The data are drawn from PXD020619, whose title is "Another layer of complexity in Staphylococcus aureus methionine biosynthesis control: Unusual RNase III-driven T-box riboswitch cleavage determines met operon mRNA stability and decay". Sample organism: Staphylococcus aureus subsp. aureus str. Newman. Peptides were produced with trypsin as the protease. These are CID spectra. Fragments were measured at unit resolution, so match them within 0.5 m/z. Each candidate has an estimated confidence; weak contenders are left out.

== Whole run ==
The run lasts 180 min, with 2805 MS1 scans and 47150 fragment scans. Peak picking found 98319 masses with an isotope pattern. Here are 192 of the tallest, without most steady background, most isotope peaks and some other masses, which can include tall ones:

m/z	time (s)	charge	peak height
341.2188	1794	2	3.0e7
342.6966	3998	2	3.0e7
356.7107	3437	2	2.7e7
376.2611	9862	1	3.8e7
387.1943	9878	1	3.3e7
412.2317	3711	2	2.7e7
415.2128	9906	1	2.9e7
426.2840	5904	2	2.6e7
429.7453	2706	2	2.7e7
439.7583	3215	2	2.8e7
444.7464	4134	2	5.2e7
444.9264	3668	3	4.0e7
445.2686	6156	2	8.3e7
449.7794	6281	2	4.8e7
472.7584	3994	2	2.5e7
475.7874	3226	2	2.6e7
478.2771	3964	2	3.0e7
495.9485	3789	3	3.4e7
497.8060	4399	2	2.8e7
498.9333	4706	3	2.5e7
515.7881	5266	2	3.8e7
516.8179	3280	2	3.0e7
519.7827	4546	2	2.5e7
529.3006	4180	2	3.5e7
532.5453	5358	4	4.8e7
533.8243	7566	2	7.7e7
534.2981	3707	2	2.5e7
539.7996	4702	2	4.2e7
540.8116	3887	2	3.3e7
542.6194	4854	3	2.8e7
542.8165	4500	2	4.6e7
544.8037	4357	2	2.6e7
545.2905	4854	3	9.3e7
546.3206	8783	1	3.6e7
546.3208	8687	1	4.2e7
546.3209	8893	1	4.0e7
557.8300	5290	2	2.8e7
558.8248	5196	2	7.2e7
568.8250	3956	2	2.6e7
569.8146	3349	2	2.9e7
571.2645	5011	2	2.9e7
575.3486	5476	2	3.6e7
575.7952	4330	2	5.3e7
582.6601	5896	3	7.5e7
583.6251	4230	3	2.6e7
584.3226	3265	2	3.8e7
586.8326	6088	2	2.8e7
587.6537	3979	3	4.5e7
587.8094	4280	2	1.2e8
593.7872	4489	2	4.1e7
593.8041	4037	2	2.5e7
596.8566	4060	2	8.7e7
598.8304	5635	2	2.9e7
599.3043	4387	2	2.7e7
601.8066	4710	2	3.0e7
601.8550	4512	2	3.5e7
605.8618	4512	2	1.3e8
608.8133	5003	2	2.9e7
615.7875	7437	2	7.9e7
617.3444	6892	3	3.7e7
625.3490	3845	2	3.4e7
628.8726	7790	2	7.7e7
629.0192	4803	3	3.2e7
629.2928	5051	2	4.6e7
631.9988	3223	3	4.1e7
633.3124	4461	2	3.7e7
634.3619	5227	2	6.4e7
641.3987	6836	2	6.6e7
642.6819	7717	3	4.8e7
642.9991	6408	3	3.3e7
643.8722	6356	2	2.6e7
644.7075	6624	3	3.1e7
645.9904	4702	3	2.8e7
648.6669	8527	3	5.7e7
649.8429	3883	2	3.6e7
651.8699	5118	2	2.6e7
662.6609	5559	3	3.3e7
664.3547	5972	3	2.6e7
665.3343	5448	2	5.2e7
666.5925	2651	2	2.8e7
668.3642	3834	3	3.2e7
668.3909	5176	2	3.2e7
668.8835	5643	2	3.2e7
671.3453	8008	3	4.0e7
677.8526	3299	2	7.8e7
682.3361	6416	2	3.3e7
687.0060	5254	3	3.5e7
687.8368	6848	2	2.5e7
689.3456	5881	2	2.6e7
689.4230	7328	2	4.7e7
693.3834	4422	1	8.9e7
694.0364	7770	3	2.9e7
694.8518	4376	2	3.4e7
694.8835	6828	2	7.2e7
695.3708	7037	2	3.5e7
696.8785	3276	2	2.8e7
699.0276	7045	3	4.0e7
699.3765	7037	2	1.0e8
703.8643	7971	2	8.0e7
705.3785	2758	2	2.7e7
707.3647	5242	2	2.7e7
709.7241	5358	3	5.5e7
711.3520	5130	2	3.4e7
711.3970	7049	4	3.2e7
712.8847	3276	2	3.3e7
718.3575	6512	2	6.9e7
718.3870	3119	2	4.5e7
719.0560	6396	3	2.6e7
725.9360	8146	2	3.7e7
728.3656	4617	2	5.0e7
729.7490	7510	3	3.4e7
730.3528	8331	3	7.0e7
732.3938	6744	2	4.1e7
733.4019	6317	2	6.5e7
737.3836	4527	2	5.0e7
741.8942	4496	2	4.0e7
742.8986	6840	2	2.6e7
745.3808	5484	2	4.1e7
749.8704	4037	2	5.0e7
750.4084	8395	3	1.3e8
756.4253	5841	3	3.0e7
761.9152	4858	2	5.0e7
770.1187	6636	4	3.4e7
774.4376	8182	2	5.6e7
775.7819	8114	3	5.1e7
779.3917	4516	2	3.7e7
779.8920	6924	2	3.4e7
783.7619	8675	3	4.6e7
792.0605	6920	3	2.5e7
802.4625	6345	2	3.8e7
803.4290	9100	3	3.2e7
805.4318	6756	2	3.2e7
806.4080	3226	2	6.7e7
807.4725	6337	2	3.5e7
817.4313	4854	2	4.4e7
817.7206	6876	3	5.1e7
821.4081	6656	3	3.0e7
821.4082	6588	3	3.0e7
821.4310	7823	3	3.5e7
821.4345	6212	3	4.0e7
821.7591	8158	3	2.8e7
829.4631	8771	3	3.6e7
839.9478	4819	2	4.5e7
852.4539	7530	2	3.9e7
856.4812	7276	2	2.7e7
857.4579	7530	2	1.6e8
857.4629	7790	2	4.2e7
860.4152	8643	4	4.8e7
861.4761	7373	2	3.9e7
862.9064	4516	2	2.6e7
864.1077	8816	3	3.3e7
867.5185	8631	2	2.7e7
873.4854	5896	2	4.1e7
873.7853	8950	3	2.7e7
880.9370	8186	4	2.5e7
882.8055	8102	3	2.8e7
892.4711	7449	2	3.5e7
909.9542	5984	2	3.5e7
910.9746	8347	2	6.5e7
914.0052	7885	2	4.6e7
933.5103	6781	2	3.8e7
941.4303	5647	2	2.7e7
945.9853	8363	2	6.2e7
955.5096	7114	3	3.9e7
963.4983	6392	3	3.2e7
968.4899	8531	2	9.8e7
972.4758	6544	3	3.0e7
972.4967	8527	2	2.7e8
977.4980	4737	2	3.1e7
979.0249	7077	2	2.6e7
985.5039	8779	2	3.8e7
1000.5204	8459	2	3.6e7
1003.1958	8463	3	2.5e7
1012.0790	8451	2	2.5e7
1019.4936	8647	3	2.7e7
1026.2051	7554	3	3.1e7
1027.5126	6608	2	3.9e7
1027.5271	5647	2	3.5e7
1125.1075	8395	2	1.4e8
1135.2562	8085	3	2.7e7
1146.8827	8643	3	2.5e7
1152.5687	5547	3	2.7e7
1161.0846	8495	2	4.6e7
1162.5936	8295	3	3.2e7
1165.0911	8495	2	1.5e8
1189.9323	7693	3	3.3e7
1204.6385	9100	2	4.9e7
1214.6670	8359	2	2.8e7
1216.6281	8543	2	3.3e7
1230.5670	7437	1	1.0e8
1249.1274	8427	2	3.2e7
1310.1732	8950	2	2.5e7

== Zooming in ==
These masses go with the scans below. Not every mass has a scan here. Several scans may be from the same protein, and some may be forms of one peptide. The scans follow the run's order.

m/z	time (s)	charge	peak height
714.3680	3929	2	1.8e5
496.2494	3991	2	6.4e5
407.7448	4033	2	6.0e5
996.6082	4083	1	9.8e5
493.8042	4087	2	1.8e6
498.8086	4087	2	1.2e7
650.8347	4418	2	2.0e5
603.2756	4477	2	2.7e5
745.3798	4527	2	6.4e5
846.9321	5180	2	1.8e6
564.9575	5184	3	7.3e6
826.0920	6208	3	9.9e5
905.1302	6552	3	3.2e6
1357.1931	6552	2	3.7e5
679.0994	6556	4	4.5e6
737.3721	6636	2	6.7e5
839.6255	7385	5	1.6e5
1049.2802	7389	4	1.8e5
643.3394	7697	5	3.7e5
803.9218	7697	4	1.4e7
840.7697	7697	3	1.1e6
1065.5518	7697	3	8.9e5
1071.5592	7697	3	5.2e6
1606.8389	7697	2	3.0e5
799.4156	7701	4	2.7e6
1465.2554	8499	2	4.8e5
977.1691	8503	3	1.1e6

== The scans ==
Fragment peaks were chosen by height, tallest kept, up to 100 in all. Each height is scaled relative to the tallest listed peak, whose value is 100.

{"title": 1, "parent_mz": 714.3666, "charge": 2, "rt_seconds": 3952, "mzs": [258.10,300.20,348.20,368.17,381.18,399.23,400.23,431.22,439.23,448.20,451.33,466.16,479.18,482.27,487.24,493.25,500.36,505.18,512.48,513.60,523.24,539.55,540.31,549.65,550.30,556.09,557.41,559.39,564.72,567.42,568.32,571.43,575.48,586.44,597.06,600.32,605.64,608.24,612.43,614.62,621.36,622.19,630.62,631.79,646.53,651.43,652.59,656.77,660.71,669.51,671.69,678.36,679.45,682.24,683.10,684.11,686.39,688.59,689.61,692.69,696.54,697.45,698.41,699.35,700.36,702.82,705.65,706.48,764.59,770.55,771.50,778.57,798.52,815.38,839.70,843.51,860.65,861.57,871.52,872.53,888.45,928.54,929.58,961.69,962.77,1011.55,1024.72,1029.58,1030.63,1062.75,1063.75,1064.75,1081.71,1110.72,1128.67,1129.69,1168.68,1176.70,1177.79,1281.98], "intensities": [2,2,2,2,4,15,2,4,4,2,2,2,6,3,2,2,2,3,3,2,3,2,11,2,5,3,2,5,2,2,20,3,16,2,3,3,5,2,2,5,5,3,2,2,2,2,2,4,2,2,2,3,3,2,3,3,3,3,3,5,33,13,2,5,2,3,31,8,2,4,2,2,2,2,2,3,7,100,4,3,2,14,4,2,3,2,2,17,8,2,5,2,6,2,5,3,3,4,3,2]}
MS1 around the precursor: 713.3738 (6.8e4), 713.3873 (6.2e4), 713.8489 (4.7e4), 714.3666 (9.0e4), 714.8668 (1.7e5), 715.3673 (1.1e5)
Plausible peptides:
- EAVVTGTAQLDGMK(+8) [very high, 99%]
Protein: Acetyl-coenzyme A carboxylase carboxyl transferase subunit beta (accD, A6QHN5)
Fragment annotation:
- y5, 571.43
- y6, 699.35
- y7, 770.55
- y8, 871.52
- y9, 928.54
- y10, 1029.58
- y11, 1128.67
- b3, 300.20
- b4, 399.23
- y10-H2O, 1011.55
- b4-H2O, 381.18
- b5-H2O, 482.27
- b6-NH3, 540.31
- p-H2O++, 705.65
- b4 iso1, 400.23
- y6 iso1, 700.36
- y7 iso1, 771.50
- y9 iso1, 929.58
- y10 iso1, 1030.63
- y11 iso1, 1129.69

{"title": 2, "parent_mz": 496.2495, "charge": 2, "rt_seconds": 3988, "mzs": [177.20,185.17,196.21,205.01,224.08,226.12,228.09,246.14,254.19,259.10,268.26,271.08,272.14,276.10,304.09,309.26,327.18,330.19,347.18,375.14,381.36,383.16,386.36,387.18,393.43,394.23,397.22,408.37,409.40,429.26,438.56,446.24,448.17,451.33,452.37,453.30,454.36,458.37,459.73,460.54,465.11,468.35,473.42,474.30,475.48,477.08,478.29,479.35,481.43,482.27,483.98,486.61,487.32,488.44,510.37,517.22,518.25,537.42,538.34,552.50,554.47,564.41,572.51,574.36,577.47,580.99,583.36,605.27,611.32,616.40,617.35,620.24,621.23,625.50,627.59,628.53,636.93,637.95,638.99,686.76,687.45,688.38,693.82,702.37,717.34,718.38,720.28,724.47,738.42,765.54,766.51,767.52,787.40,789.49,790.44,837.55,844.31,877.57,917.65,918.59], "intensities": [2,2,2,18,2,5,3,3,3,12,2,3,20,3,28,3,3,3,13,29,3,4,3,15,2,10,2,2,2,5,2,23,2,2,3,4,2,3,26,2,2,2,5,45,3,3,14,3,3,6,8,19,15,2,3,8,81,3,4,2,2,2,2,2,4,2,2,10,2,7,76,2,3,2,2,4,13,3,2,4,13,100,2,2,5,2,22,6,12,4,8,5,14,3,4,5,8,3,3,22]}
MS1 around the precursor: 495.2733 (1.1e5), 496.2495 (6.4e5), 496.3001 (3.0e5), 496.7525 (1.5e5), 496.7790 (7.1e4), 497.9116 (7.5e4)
Plausible peptides:
- FGVAVMDSR(+10) [very high, 99%]
Protein: Acetyl-coenzyme A carboxylase carboxyl transferase subunit beta (accD, A6QHN5)
Fragment annotation:
- y2, 272.14
- y3, 387.18
- y4, 518.25
- y5, 617.35
- y6, 688.38
- y7, 787.40
- y7++, 394.23
- y8, 844.31
- b2, 205.01
- b3, 304.09
- b4, 375.14
- b5, 474.30
- b6, 605.27
- b7, 720.28
- b7-H2O, 702.37
- a3, 276.10
- a4, 347.18
- a5, 446.24
- p-H2O++, 487.32
- b5 iso1, 475.48

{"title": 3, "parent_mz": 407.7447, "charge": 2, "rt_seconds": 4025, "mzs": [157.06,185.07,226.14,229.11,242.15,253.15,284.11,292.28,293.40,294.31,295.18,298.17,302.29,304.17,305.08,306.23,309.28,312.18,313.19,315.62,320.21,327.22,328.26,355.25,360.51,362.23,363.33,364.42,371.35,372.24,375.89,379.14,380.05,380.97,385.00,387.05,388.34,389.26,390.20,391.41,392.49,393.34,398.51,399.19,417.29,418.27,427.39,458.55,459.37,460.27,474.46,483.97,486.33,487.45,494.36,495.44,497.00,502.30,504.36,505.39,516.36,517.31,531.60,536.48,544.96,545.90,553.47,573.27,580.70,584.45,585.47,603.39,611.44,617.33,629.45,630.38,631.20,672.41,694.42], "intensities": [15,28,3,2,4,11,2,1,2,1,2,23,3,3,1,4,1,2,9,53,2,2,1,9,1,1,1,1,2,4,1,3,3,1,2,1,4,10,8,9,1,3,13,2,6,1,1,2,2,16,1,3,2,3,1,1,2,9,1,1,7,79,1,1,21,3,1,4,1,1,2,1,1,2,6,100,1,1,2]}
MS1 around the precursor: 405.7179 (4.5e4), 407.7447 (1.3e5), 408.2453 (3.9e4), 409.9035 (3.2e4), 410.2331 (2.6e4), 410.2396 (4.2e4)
Plausible peptides:
- ALIGFAGR(+10) [very high, 99%]
Protein: Acetyl-coenzyme A carboxylase carboxyl transferase subunit beta (accD, A6QHN5)
Fragment annotation:
- y2, 242.15
- y3, 313.19
- y4, 460.27
- y5, 517.31
- y6, 630.38
- y6++, 315.62
- y7++, 372.24
- b3, 298.17
- b4, 355.25
- b5, 502.30
- b6, 573.27
- a2, 157.06
- a4, 327.22
- y1 or b2, 185.07
- p-H2O++, 398.51
- y6 iso1, 631.20

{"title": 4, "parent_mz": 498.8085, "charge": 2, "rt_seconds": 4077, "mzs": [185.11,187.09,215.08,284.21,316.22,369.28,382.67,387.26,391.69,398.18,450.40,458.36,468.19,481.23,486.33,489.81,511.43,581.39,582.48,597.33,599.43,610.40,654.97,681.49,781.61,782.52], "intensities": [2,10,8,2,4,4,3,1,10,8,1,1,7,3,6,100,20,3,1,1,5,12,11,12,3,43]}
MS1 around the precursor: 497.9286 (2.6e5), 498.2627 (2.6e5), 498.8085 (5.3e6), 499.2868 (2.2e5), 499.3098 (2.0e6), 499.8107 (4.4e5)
Plausible peptides:
- TLTAVLNVR(+10) [very high, 99%]
Protein: Uncharacterized protein SAV1875 (SAV1875, P0A0K0)
Fragment annotation:
- y1, 185.11
- y2, 284.21
- y3, 398.18
- y4, 511.43
- y5, 610.40
- y6, 681.49
- y7, 782.52
- y7++, 391.69
- b2, 215.08
- b3, 316.22
- b4, 387.26
- b5, 486.33
- b6, 599.43
- b4-H2O, 369.28
- b5-H2O, 468.19
- b6-H2O, 581.39
- a2, 187.09
- p-H2O++, 489.81
- b6-H2O iso1, 582.48

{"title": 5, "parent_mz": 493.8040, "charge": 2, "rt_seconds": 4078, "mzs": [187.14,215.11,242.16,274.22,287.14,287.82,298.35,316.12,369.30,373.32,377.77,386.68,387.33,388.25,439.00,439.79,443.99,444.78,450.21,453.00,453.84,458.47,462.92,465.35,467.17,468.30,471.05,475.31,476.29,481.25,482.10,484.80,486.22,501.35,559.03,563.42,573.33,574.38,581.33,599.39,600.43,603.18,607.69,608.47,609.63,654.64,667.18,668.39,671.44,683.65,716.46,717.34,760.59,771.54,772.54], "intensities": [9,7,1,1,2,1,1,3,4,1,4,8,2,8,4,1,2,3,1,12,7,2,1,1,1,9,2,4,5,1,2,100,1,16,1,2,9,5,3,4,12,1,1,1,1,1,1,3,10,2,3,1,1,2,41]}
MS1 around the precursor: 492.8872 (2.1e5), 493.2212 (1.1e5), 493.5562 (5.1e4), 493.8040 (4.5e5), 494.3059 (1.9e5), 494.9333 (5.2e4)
Relative to scan 4, the neutral mass is about 10.01 Da lighter. The peaks in common include that scan's b2, b3 and b6. Shifted by that mass: scan 4's y3 to 388.25, y4 to 501.35, y5 to 600.43, y6 to 671.44, y7 to 772.54.
Plausible peptides:
- TLTAVLNVR [very high, 99%]
Protein: Uncharacterized protein SAV1875 (SAV1875, P0A0K0)
Fragment annotation:
- y3, 388.25
- y4, 501.35
- y5, 600.43
- y6, 671.44
- y7, 772.54
- b2, 215.11
- b3, 316.12
- b6, 599.39
- b4-H2O, 369.30
- b5-H2O, 468.30
- b6-H2O, 581.33
- a2, 187.14
- p-H2O++, 484.80

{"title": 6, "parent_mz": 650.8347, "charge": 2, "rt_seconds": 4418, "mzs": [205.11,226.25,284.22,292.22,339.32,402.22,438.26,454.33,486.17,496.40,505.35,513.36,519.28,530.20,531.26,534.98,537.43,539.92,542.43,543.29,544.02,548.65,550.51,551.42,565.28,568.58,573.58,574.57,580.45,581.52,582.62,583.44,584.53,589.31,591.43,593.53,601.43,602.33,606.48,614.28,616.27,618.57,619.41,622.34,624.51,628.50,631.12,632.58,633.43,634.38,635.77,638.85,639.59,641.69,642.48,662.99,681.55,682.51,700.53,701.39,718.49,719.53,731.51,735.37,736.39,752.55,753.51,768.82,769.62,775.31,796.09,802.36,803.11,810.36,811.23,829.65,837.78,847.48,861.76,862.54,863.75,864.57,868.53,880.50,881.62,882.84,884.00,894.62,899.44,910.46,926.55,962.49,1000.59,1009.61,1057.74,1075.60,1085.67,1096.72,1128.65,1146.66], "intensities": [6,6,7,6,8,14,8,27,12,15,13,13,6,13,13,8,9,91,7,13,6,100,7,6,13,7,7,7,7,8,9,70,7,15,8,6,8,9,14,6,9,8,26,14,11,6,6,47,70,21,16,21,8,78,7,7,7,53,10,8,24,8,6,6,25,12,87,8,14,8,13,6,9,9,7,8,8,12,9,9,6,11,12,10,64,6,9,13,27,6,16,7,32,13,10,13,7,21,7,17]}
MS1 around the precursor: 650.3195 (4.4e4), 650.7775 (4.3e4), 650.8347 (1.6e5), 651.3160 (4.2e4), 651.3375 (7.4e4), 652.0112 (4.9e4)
Plausible peptides:
- GFSQQAVEDLAK(+8) [very high, 99%]
Protein: Ornithine carbamoyltransferase, catabolic (arcB, P65601)
Fragment annotation:
- y2, 226.25
- y3, 339.32
- y4, 454.33
- y5, 583.44
- y6, 682.51
- y7, 753.51
- y8, 881.62
- y9, 1009.61
- y9++, 505.35
- y10, 1096.72
- b2, 205.11
- b3, 292.22
- b6, 619.41
- b7, 718.49
- b8, 847.48
- b9, 962.49
- b10, 1075.60
- b11, 1146.66
- y8-NH3, 864.57
- y10-H2O++, 539.92
- b4-H2O, 402.22
- b5-NH3, 531.26
- b6-H2O, 601.43
- b6-NH3, 602.33
- b7-H2O, 700.53
- b11-H2O, 1128.65
- a6, 591.43
- p-H2O++, 641.69
- y5 iso1, 584.53
- b7 iso1, 719.53

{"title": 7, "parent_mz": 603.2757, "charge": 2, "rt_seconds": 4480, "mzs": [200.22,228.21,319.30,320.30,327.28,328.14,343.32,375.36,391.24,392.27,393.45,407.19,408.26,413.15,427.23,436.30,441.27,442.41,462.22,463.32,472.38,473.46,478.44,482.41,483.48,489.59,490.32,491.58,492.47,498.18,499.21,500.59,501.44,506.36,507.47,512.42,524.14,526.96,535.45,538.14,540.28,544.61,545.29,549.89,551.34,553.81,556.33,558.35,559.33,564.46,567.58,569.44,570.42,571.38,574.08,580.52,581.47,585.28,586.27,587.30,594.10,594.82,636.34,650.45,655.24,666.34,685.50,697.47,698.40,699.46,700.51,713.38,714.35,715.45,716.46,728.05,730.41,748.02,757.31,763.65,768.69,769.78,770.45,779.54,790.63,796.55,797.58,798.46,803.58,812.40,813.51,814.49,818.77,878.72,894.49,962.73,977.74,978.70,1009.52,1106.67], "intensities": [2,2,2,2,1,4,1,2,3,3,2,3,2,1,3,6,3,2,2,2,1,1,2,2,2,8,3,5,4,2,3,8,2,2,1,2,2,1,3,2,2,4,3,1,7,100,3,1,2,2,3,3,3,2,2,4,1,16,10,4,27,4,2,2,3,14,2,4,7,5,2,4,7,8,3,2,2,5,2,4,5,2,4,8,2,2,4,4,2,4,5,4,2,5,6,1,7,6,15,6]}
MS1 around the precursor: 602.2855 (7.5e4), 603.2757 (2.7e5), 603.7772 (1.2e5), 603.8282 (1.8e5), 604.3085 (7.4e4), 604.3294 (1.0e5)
Plausible peptides:
- VPDDLDDFNR [very high, 99%]
Protein: Uncharacterized protein SAV1875 (SAV1875, P0A0K0)
Fragment annotation:
- y3, 436.30
- y4, 551.34
- y5, 666.34
- y6, 779.54
- y7, 894.49
- y8, 1009.52
- y9++, 553.81
- b4, 427.23
- b5, 540.28
- b7, 770.45
- p-H2O++, 594.10

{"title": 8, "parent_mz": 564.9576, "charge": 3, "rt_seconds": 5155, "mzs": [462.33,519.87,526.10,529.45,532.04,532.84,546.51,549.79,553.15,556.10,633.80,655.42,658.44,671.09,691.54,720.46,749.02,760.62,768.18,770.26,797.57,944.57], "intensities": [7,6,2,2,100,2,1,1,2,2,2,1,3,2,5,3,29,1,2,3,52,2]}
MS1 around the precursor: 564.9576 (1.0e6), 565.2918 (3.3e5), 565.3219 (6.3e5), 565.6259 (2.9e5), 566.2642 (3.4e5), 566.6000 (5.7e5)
Plausible peptides:
- VPDDLDDFNR(+10)EIVK(+8) [very high, 99%]
Protein: Uncharacterized protein SAV1875 (SAV1875, P0A0K0)
Fragment annotation:
- y7++, 462.33
- y8++, 519.87
- y10++, 633.80
- y11++, 691.54
- y12++, 749.02
- y13++, 797.57
- y13+++, 532.04
- b7, 770.26
- b12++, 720.46

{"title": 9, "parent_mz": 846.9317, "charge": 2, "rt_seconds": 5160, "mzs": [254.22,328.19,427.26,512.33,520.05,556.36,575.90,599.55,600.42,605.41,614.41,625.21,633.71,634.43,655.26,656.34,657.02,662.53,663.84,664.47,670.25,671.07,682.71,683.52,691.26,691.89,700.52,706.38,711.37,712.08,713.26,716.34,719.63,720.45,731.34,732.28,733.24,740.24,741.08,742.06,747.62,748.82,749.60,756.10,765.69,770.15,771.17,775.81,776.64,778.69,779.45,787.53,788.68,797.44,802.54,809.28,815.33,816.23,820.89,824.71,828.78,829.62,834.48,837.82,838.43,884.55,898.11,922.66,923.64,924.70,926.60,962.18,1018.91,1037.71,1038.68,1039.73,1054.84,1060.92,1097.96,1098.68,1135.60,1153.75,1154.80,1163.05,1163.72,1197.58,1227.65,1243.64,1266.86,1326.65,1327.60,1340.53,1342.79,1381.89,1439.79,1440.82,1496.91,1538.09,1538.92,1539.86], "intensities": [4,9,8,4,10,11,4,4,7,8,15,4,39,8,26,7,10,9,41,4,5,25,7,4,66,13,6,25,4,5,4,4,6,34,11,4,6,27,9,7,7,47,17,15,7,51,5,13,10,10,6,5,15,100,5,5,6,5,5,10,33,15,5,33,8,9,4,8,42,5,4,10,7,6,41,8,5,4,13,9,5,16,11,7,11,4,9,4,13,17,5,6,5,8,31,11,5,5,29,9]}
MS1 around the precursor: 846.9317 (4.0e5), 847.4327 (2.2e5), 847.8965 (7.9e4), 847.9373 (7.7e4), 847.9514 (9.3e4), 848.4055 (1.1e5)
Same neutral mass as scan 8, at another charge and at about the same time. The peaks in common include scan 8's b12++, y8++, y10++, y11++, y12++ and y13++.
Plausible peptides:
- VPDDLDDFNR(+10)EIVK(+8) [very high, 99%]
Protein: Uncharacterized protein SAV1875 (SAV1875, P0A0K0)
Fragment annotation:
- y2, 254.22
- y5, 662.53
- y7, 923.64
- y8, 1038.68
- y8++, 520.05
- y9, 1153.75
- y10, 1266.86
- y10++, 633.71
- y11, 1381.89
- y11++, 691.26
- y12, 1496.91
- y12++, 748.82
- y13++, 797.44
- b4, 427.26
- b6, 655.26
- b10, 1197.58
- b11, 1326.65
- b11++, 663.84
- b12, 1439.79
- b12++, 720.45
- b13, 1538.92
- b13++, 770.15
- y9-H2O, 1135.60
- y13-H2O++, 788.68
- a5, 512.33
- p-H2O++, 837.82
- b6 iso1, 656.34
- y7 iso1, 924.70
- y8 iso1, 1039.73
- y9 iso1, 1154.80
- b11 iso1, 1327.60
- b12 iso1, 1440.82
- b13 iso1, 1539.86

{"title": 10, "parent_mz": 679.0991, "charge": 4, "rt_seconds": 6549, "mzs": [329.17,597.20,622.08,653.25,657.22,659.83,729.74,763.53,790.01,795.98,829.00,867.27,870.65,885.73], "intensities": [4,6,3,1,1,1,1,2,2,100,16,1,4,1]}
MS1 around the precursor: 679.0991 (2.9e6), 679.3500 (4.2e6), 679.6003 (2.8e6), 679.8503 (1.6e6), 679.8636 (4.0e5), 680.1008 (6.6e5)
Plausible peptides:
- NDVPTFAIC(cam)HGPQILIDTDDLK(+8)GR(+10) [high, 85%]
Protein: Uncharacterized protein SAV1875 (SAV1875, P0A0K0)
Fragment annotation:
- y20+++, 763.53
- y21+++, 795.98
- y22+++, 829.00
- b3, 329.17

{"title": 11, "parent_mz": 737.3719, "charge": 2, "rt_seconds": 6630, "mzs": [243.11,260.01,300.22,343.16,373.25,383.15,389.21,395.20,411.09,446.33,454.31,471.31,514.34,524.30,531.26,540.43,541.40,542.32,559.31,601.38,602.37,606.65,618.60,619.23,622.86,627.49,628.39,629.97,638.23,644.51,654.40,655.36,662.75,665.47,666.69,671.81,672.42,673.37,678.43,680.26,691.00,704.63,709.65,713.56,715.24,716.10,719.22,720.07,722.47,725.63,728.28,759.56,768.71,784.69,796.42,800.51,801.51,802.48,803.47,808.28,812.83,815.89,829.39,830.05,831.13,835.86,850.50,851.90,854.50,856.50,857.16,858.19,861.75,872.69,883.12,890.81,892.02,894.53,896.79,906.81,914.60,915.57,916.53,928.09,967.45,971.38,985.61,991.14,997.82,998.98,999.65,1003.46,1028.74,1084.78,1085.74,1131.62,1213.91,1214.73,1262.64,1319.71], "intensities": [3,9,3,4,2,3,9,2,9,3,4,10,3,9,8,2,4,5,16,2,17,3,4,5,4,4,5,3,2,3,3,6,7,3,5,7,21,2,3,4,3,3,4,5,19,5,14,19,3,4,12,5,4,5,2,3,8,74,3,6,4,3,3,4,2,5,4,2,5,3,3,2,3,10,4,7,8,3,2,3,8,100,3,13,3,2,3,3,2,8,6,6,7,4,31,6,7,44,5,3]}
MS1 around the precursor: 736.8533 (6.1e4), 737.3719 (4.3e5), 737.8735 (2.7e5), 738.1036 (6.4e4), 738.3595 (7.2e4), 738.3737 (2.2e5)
Plausible peptides:
- MQEGIISLMQMGK(+8) [very high, 99%]
Protein: Acetyl-coenzyme A carboxylase carboxyl transferase subunit beta (accD, A6QHN5)
Fragment annotation:
- y3, 343.16
- y4, 471.31
- y5, 602.37
- y7, 802.48
- y8, 915.57
- y9, 1028.74
- y10, 1085.74
- y11, 1214.73
- b2, 260.01
- b3, 389.21
- b4, 446.33
- b5, 559.31
- b6, 672.42
- b7, 759.56
- b8, 872.69
- b10, 1131.62
- b11, 1262.64
- b12, 1319.71
- y4-NH3, 454.31
- b2-NH3, 243.11
- b5-H2O, 541.40
- b5-NH3, 542.32
- b6-H2O, 654.40
- b6-NH3, 655.36
- b8-H2O, 854.50
- b9-H2O, 985.61
- a5, 531.26
- p-H2O++, 728.28
- b6 iso1, 673.37
- y7 iso1, 803.47
- y8 iso1, 916.53

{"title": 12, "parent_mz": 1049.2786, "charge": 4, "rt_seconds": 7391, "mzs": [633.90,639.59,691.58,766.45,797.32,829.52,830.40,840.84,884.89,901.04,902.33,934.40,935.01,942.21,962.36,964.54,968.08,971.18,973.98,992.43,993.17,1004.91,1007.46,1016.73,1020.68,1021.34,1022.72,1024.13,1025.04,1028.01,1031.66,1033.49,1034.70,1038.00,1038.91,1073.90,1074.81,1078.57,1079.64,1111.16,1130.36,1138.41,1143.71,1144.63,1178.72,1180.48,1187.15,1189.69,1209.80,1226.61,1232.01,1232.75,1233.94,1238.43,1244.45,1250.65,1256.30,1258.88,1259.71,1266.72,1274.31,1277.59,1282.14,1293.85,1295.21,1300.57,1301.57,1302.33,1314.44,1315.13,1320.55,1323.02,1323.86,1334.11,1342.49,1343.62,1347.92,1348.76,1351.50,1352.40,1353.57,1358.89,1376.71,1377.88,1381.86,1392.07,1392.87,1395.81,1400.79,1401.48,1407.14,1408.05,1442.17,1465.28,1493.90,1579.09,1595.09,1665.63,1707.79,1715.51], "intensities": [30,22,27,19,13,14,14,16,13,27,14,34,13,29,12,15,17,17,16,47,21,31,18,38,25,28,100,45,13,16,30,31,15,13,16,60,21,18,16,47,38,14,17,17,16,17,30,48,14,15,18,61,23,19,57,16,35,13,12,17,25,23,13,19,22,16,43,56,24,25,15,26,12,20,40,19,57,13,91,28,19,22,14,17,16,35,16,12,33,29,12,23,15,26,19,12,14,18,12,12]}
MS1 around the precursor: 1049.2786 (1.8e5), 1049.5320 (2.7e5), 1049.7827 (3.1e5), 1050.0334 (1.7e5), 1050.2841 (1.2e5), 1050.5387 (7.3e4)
Against scan 9, the neutral mass is about 2501.24 Da heavier. Recurring here: that scan's y10, y11 and y11++.
Plausible peptides:
- DLSNAGAHVVDESVVVDNNIVTSR(+10)VPDDLDDFNR(+10)EIVK(+8) [very high, 99%]
Protein: Uncharacterized protein SAV1875 (SAV1875, P0A0K0)
Fragment annotation:
- y10, 1266.72
- y11, 1381.86
- y11++, 691.58
- y17++, 1024.13
- y19++, 1130.36
- y20++, 1187.15
- y21++, 1244.45
- y23++, 1351.50
- y24++, 1400.79
- y24+++, 934.40
- y29++, 1665.63
- y31+++, 1189.69
- b8, 766.45
- b10, 964.54
- b17, 1707.79
- b27++, 1407.14
- b30++, 1579.09
- b13-H2O, 1277.59
- b14-H2O, 1376.71
- y22++ or b25++, 1301.57
- y26++ or b15, 1493.90

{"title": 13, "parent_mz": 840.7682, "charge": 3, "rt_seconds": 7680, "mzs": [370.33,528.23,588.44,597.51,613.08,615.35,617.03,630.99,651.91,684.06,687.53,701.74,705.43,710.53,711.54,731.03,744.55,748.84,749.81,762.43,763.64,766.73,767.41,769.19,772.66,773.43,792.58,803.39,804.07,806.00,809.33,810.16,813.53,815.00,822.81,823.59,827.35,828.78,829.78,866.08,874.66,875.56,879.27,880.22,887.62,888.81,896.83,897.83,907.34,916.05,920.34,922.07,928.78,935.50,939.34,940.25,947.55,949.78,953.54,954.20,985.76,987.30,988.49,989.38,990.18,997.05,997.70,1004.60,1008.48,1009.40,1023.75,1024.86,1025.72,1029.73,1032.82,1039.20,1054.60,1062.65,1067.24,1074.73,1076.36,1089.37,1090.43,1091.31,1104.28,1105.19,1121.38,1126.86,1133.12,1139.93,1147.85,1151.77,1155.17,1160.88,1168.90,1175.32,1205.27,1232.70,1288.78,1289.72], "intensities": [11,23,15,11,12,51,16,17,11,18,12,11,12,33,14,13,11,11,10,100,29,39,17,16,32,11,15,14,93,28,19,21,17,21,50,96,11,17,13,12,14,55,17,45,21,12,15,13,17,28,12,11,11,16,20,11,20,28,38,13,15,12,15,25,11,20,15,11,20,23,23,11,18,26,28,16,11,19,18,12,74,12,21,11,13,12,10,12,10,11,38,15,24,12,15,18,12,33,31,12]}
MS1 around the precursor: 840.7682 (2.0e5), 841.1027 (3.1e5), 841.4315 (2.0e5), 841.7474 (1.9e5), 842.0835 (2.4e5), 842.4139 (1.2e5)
Plausible peptides:
- IIDYC(cam)TENR(+10)LPFILFSASGGAR(+10) [very high, 99%]
Protein: Acetyl-coenzyme A carboxylase carboxyl transferase subunit beta (accD, A6QHN5)
Fragment annotation:
- y4, 370.33
- y6, 528.23
- y7, 615.35
- y8, 762.43
- y9, 875.56
- y10, 988.49
- y12, 1232.70
- y12++, 617.03
- y15++, 813.53
- y17++, 928.78
- y18++, 1008.48
- y19++, 1090.43
- y20++, 1147.85
- b8, 1009.40
- b9++, 588.44
- b10, 1288.78
- b12++, 766.73
- b13++, 823.59
- b14++, 880.22
- b15++, 953.54
- b16++, 997.05
- b17++, 1032.82
- b18++, 1076.36
- b20++, 1133.12
- b21++, 1168.90
- b10 iso1, 1289.72

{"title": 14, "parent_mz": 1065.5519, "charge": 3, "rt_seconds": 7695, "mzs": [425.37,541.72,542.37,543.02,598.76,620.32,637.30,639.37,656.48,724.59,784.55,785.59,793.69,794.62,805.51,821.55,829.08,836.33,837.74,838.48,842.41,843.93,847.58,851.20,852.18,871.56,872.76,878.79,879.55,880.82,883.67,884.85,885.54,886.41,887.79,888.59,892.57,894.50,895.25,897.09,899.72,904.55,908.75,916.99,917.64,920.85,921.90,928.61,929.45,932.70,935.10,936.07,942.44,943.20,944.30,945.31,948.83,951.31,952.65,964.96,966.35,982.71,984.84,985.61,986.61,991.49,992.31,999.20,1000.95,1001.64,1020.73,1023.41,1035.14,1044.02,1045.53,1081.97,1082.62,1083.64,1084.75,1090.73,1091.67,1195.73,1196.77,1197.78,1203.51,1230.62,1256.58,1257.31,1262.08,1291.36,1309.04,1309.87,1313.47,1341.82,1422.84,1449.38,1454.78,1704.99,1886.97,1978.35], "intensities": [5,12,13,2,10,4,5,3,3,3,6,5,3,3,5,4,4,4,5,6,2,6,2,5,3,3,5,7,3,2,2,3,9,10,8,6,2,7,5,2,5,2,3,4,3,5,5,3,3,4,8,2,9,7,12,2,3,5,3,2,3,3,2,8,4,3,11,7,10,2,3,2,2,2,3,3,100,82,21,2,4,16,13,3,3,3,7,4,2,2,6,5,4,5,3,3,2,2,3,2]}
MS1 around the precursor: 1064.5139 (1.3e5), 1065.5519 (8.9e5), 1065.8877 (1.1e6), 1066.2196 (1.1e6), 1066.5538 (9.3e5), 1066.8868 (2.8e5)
Plausible peptides:
- VTVDVGIAEAKPEDYDALLIPGGFSPDHLR [very high, 99%]
Protein: Uncharacterized protein SAV1875 (SAV1875, P0A0K0)
Fragment annotation:
- y3, 425.37
- y6, 724.59
- y7, 871.56
- y8, 928.61
- y9, 985.61
- y10, 1082.62
- y11, 1195.73
- y11++, 598.76
- y16++, 886.41
- b15++, 794.62
- b17++, 887.79
- b18, 1886.97
- b18++, 944.30
- b19++, 1000.95
- y9 iso1, 986.61
- y11 iso1, 1196.77

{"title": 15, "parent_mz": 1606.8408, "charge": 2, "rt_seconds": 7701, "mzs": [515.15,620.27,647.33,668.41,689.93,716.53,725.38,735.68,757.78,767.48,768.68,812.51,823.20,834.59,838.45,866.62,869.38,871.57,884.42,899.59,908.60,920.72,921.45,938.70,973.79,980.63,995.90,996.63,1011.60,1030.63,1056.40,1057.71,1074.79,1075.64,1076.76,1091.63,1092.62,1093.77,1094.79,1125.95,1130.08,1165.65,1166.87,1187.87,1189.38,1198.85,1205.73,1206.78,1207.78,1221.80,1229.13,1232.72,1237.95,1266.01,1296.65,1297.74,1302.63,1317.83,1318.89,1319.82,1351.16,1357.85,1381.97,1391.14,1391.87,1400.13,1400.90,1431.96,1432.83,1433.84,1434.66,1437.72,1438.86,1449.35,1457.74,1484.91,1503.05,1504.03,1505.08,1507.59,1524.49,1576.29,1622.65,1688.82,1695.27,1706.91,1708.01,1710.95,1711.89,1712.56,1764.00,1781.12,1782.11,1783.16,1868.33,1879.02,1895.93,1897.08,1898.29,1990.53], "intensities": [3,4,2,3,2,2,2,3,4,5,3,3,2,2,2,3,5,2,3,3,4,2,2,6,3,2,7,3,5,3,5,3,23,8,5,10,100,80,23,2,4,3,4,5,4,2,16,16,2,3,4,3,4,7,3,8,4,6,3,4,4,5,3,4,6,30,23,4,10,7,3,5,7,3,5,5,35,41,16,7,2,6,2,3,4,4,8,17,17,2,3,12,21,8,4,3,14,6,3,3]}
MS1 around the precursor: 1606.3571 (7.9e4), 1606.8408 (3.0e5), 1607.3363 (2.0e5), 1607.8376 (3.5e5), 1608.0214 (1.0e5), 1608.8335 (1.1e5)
Plausible peptides:
- VTVDVGIAEAK(+8)PEDYDALLIPGGFSPDHLR(+10) [very high, 99%]
Protein: Uncharacterized protein SAV1875 (SAV1875, P0A0K0)
Fragment annotation:
- y5, 647.33
- y8, 938.70
- y10, 1092.62
- y11, 1205.73
- y13, 1431.96
- y14, 1503.05
- y16, 1781.12
- y17, 1895.93
- y26++, 1400.13
- b11, 1091.63
- b13, 1317.83
- b14, 1432.83
- b16, 1710.95
- b17, 1782.11
- y6-H2O, 716.53
- y8-NH3, 921.45
- y14-H2O, 1484.91
- y17-NH3, 1879.02
- b9-H2O, 866.62
- b11-NH3, 1074.79
- y10 iso1, 1093.77
- b14 iso1, 1433.84
- b16 iso1, 1711.89
- b17 iso1, 1783.16
- y17 iso1, 1897.08

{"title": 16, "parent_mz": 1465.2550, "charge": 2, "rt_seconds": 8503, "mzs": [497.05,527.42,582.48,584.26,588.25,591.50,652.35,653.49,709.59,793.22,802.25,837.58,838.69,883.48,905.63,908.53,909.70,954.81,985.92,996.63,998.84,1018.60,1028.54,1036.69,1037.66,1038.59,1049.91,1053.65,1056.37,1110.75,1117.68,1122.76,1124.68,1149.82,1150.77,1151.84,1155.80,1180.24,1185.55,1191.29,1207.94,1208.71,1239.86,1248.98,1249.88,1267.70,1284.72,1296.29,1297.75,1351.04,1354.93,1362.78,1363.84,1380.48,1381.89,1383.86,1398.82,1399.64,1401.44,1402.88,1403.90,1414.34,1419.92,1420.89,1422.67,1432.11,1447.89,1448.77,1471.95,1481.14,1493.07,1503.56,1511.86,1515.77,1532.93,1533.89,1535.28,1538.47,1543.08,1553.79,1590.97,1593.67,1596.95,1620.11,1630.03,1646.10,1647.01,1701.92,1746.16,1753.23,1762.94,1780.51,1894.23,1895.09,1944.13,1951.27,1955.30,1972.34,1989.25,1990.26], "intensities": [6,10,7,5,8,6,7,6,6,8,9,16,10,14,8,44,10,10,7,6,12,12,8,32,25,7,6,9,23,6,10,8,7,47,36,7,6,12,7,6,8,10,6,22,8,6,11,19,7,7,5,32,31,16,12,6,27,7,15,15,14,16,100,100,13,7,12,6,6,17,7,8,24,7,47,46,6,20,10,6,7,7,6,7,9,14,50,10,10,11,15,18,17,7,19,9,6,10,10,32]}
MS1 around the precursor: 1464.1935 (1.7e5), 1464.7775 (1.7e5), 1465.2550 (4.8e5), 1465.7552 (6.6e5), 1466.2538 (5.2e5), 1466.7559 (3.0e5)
Plausible peptides:
- ETGLNPSEIDEVIIGNVLQAGQGQNPAR(+10) [very high, 99%]
Protein: Probable acetyl-CoA acyltransferase (SAV0354, Q99WM3)
Fragment annotation:
- y6, 652.35
- y8, 837.58
- y9, 908.53
- y10, 1036.69
- y11, 1149.82
- y12, 1248.98
- y13, 1362.78
- y14, 1419.92
- y15, 1532.93
- y16, 1646.10
- y19, 1989.25
- b10, 1056.37
- b11, 1185.55
- b12, 1284.72
- b18, 1894.23
- y10-H2O, 1018.60
- y14-NH3, 1402.88
- y15-NH3, 1515.77
- b12-NH3, 1267.70
- b14-H2O, 1493.07
- b17-H2O, 1762.94
- a10, 1028.54
- y8 iso1, 838.69
- y9 iso1, 909.70
- y10 iso1, 1037.66
- y11 iso1, 1150.77
- y12 iso1, 1249.88
- y13 iso1, 1363.84
- y14-NH3 iso1, 1403.90
- y14 iso1, 1420.89
- y15 iso1, 1533.89
- b18 iso1, 1895.09

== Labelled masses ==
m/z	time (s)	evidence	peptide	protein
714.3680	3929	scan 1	EAVVTGTAQLDGMK(+8)	accD
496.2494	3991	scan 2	FGVAVMDSR(+10)	accD
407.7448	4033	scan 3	ALIGFAGR(+10)	accD
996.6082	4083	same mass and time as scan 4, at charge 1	TLTAVLNVR(+10)	SAV1875
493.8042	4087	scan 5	TLTAVLNVR	SAV1875
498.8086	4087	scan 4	TLTAVLNVR(+10)	SAV1875
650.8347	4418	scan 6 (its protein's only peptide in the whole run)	GFSQQAVEDLAK(+8)	arcB (rests on one peptide)
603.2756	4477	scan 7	VPDDLDDFNR	SAV1875
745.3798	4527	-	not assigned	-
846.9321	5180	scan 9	VPDDLDDFNR(+10)EIVK(+8)	SAV1875
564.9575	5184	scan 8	VPDDLDDFNR(+10)EIVK(+8)	SAV1875
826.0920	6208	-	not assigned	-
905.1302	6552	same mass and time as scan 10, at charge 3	NDVPTFAIC(cam)HGPQILIDTDDLK(+8)GR(+10)	SAV1875
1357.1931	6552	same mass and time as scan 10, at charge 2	NDVPTFAIC(cam)HGPQILIDTDDLK(+8)GR(+10)	SAV1875
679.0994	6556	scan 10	NDVPTFAIC(cam)HGPQILIDTDDLK(+8)GR(+10)	SAV1875
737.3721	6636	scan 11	MQEGIISLMQMGK(+8)	accD
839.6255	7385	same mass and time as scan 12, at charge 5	DLSNAGAHVVDESVVVDNNIVTSR(+10)VPDDLDDFNR(+10)EIVK(+8)	SAV1875
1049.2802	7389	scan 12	DLSNAGAHVVDESVVVDNNIVTSR(+10)VPDDLDDFNR(+10)EIVK(+8)	SAV1875
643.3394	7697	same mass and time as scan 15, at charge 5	VTVDVGIAEAK(+8)PEDYDALLIPGGFSPDHLR(+10)	SAV1875
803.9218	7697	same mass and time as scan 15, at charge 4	VTVDVGIAEAK(+8)PEDYDALLIPGGFSPDHLR(+10)	SAV1875
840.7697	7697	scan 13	IIDYC(cam)TENR(+10)LPFILFSASGGAR(+10)	accD
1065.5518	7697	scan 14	VTVDVGIAEAKPEDYDALLIPGGFSPDHLR	SAV1875
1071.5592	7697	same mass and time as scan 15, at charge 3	VTVDVGIAEAK(+8)PEDYDALLIPGGFSPDHLR(+10)	SAV1875
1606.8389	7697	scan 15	VTVDVGIAEAK(+8)PEDYDALLIPGGFSPDHLR(+10)	SAV1875
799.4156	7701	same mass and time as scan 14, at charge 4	VTVDVGIAEAKPEDYDALLIPGGFSPDHLR	SAV1875
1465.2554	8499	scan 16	ETGLNPSEIDEVIIGNVLQAGQGQNPAR(+10)	SAV0354
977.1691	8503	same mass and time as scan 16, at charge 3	ETGLNPSEIDEVIIGNVLQAGQGQNPAR(+10)	SAV0354

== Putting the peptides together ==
- Scans 1, 2, 3, 11 and 13: 5 peptides of Acetyl-coenzyme A carboxylase carboxyl transferase subunit beta (accD, A6QHN5). These scans cover residues 109-131, 148-182 and 226-233 of its 285 residues.
- Scans 4, 5, 7, 8, 9, 10, 12, 14 and 15: 6 peptides of Uncharacterized protein SAV1875 (SAV1875, P0A0K0). These scans cover residues 51-80, 97-129 and 131-168 of its 171 residues.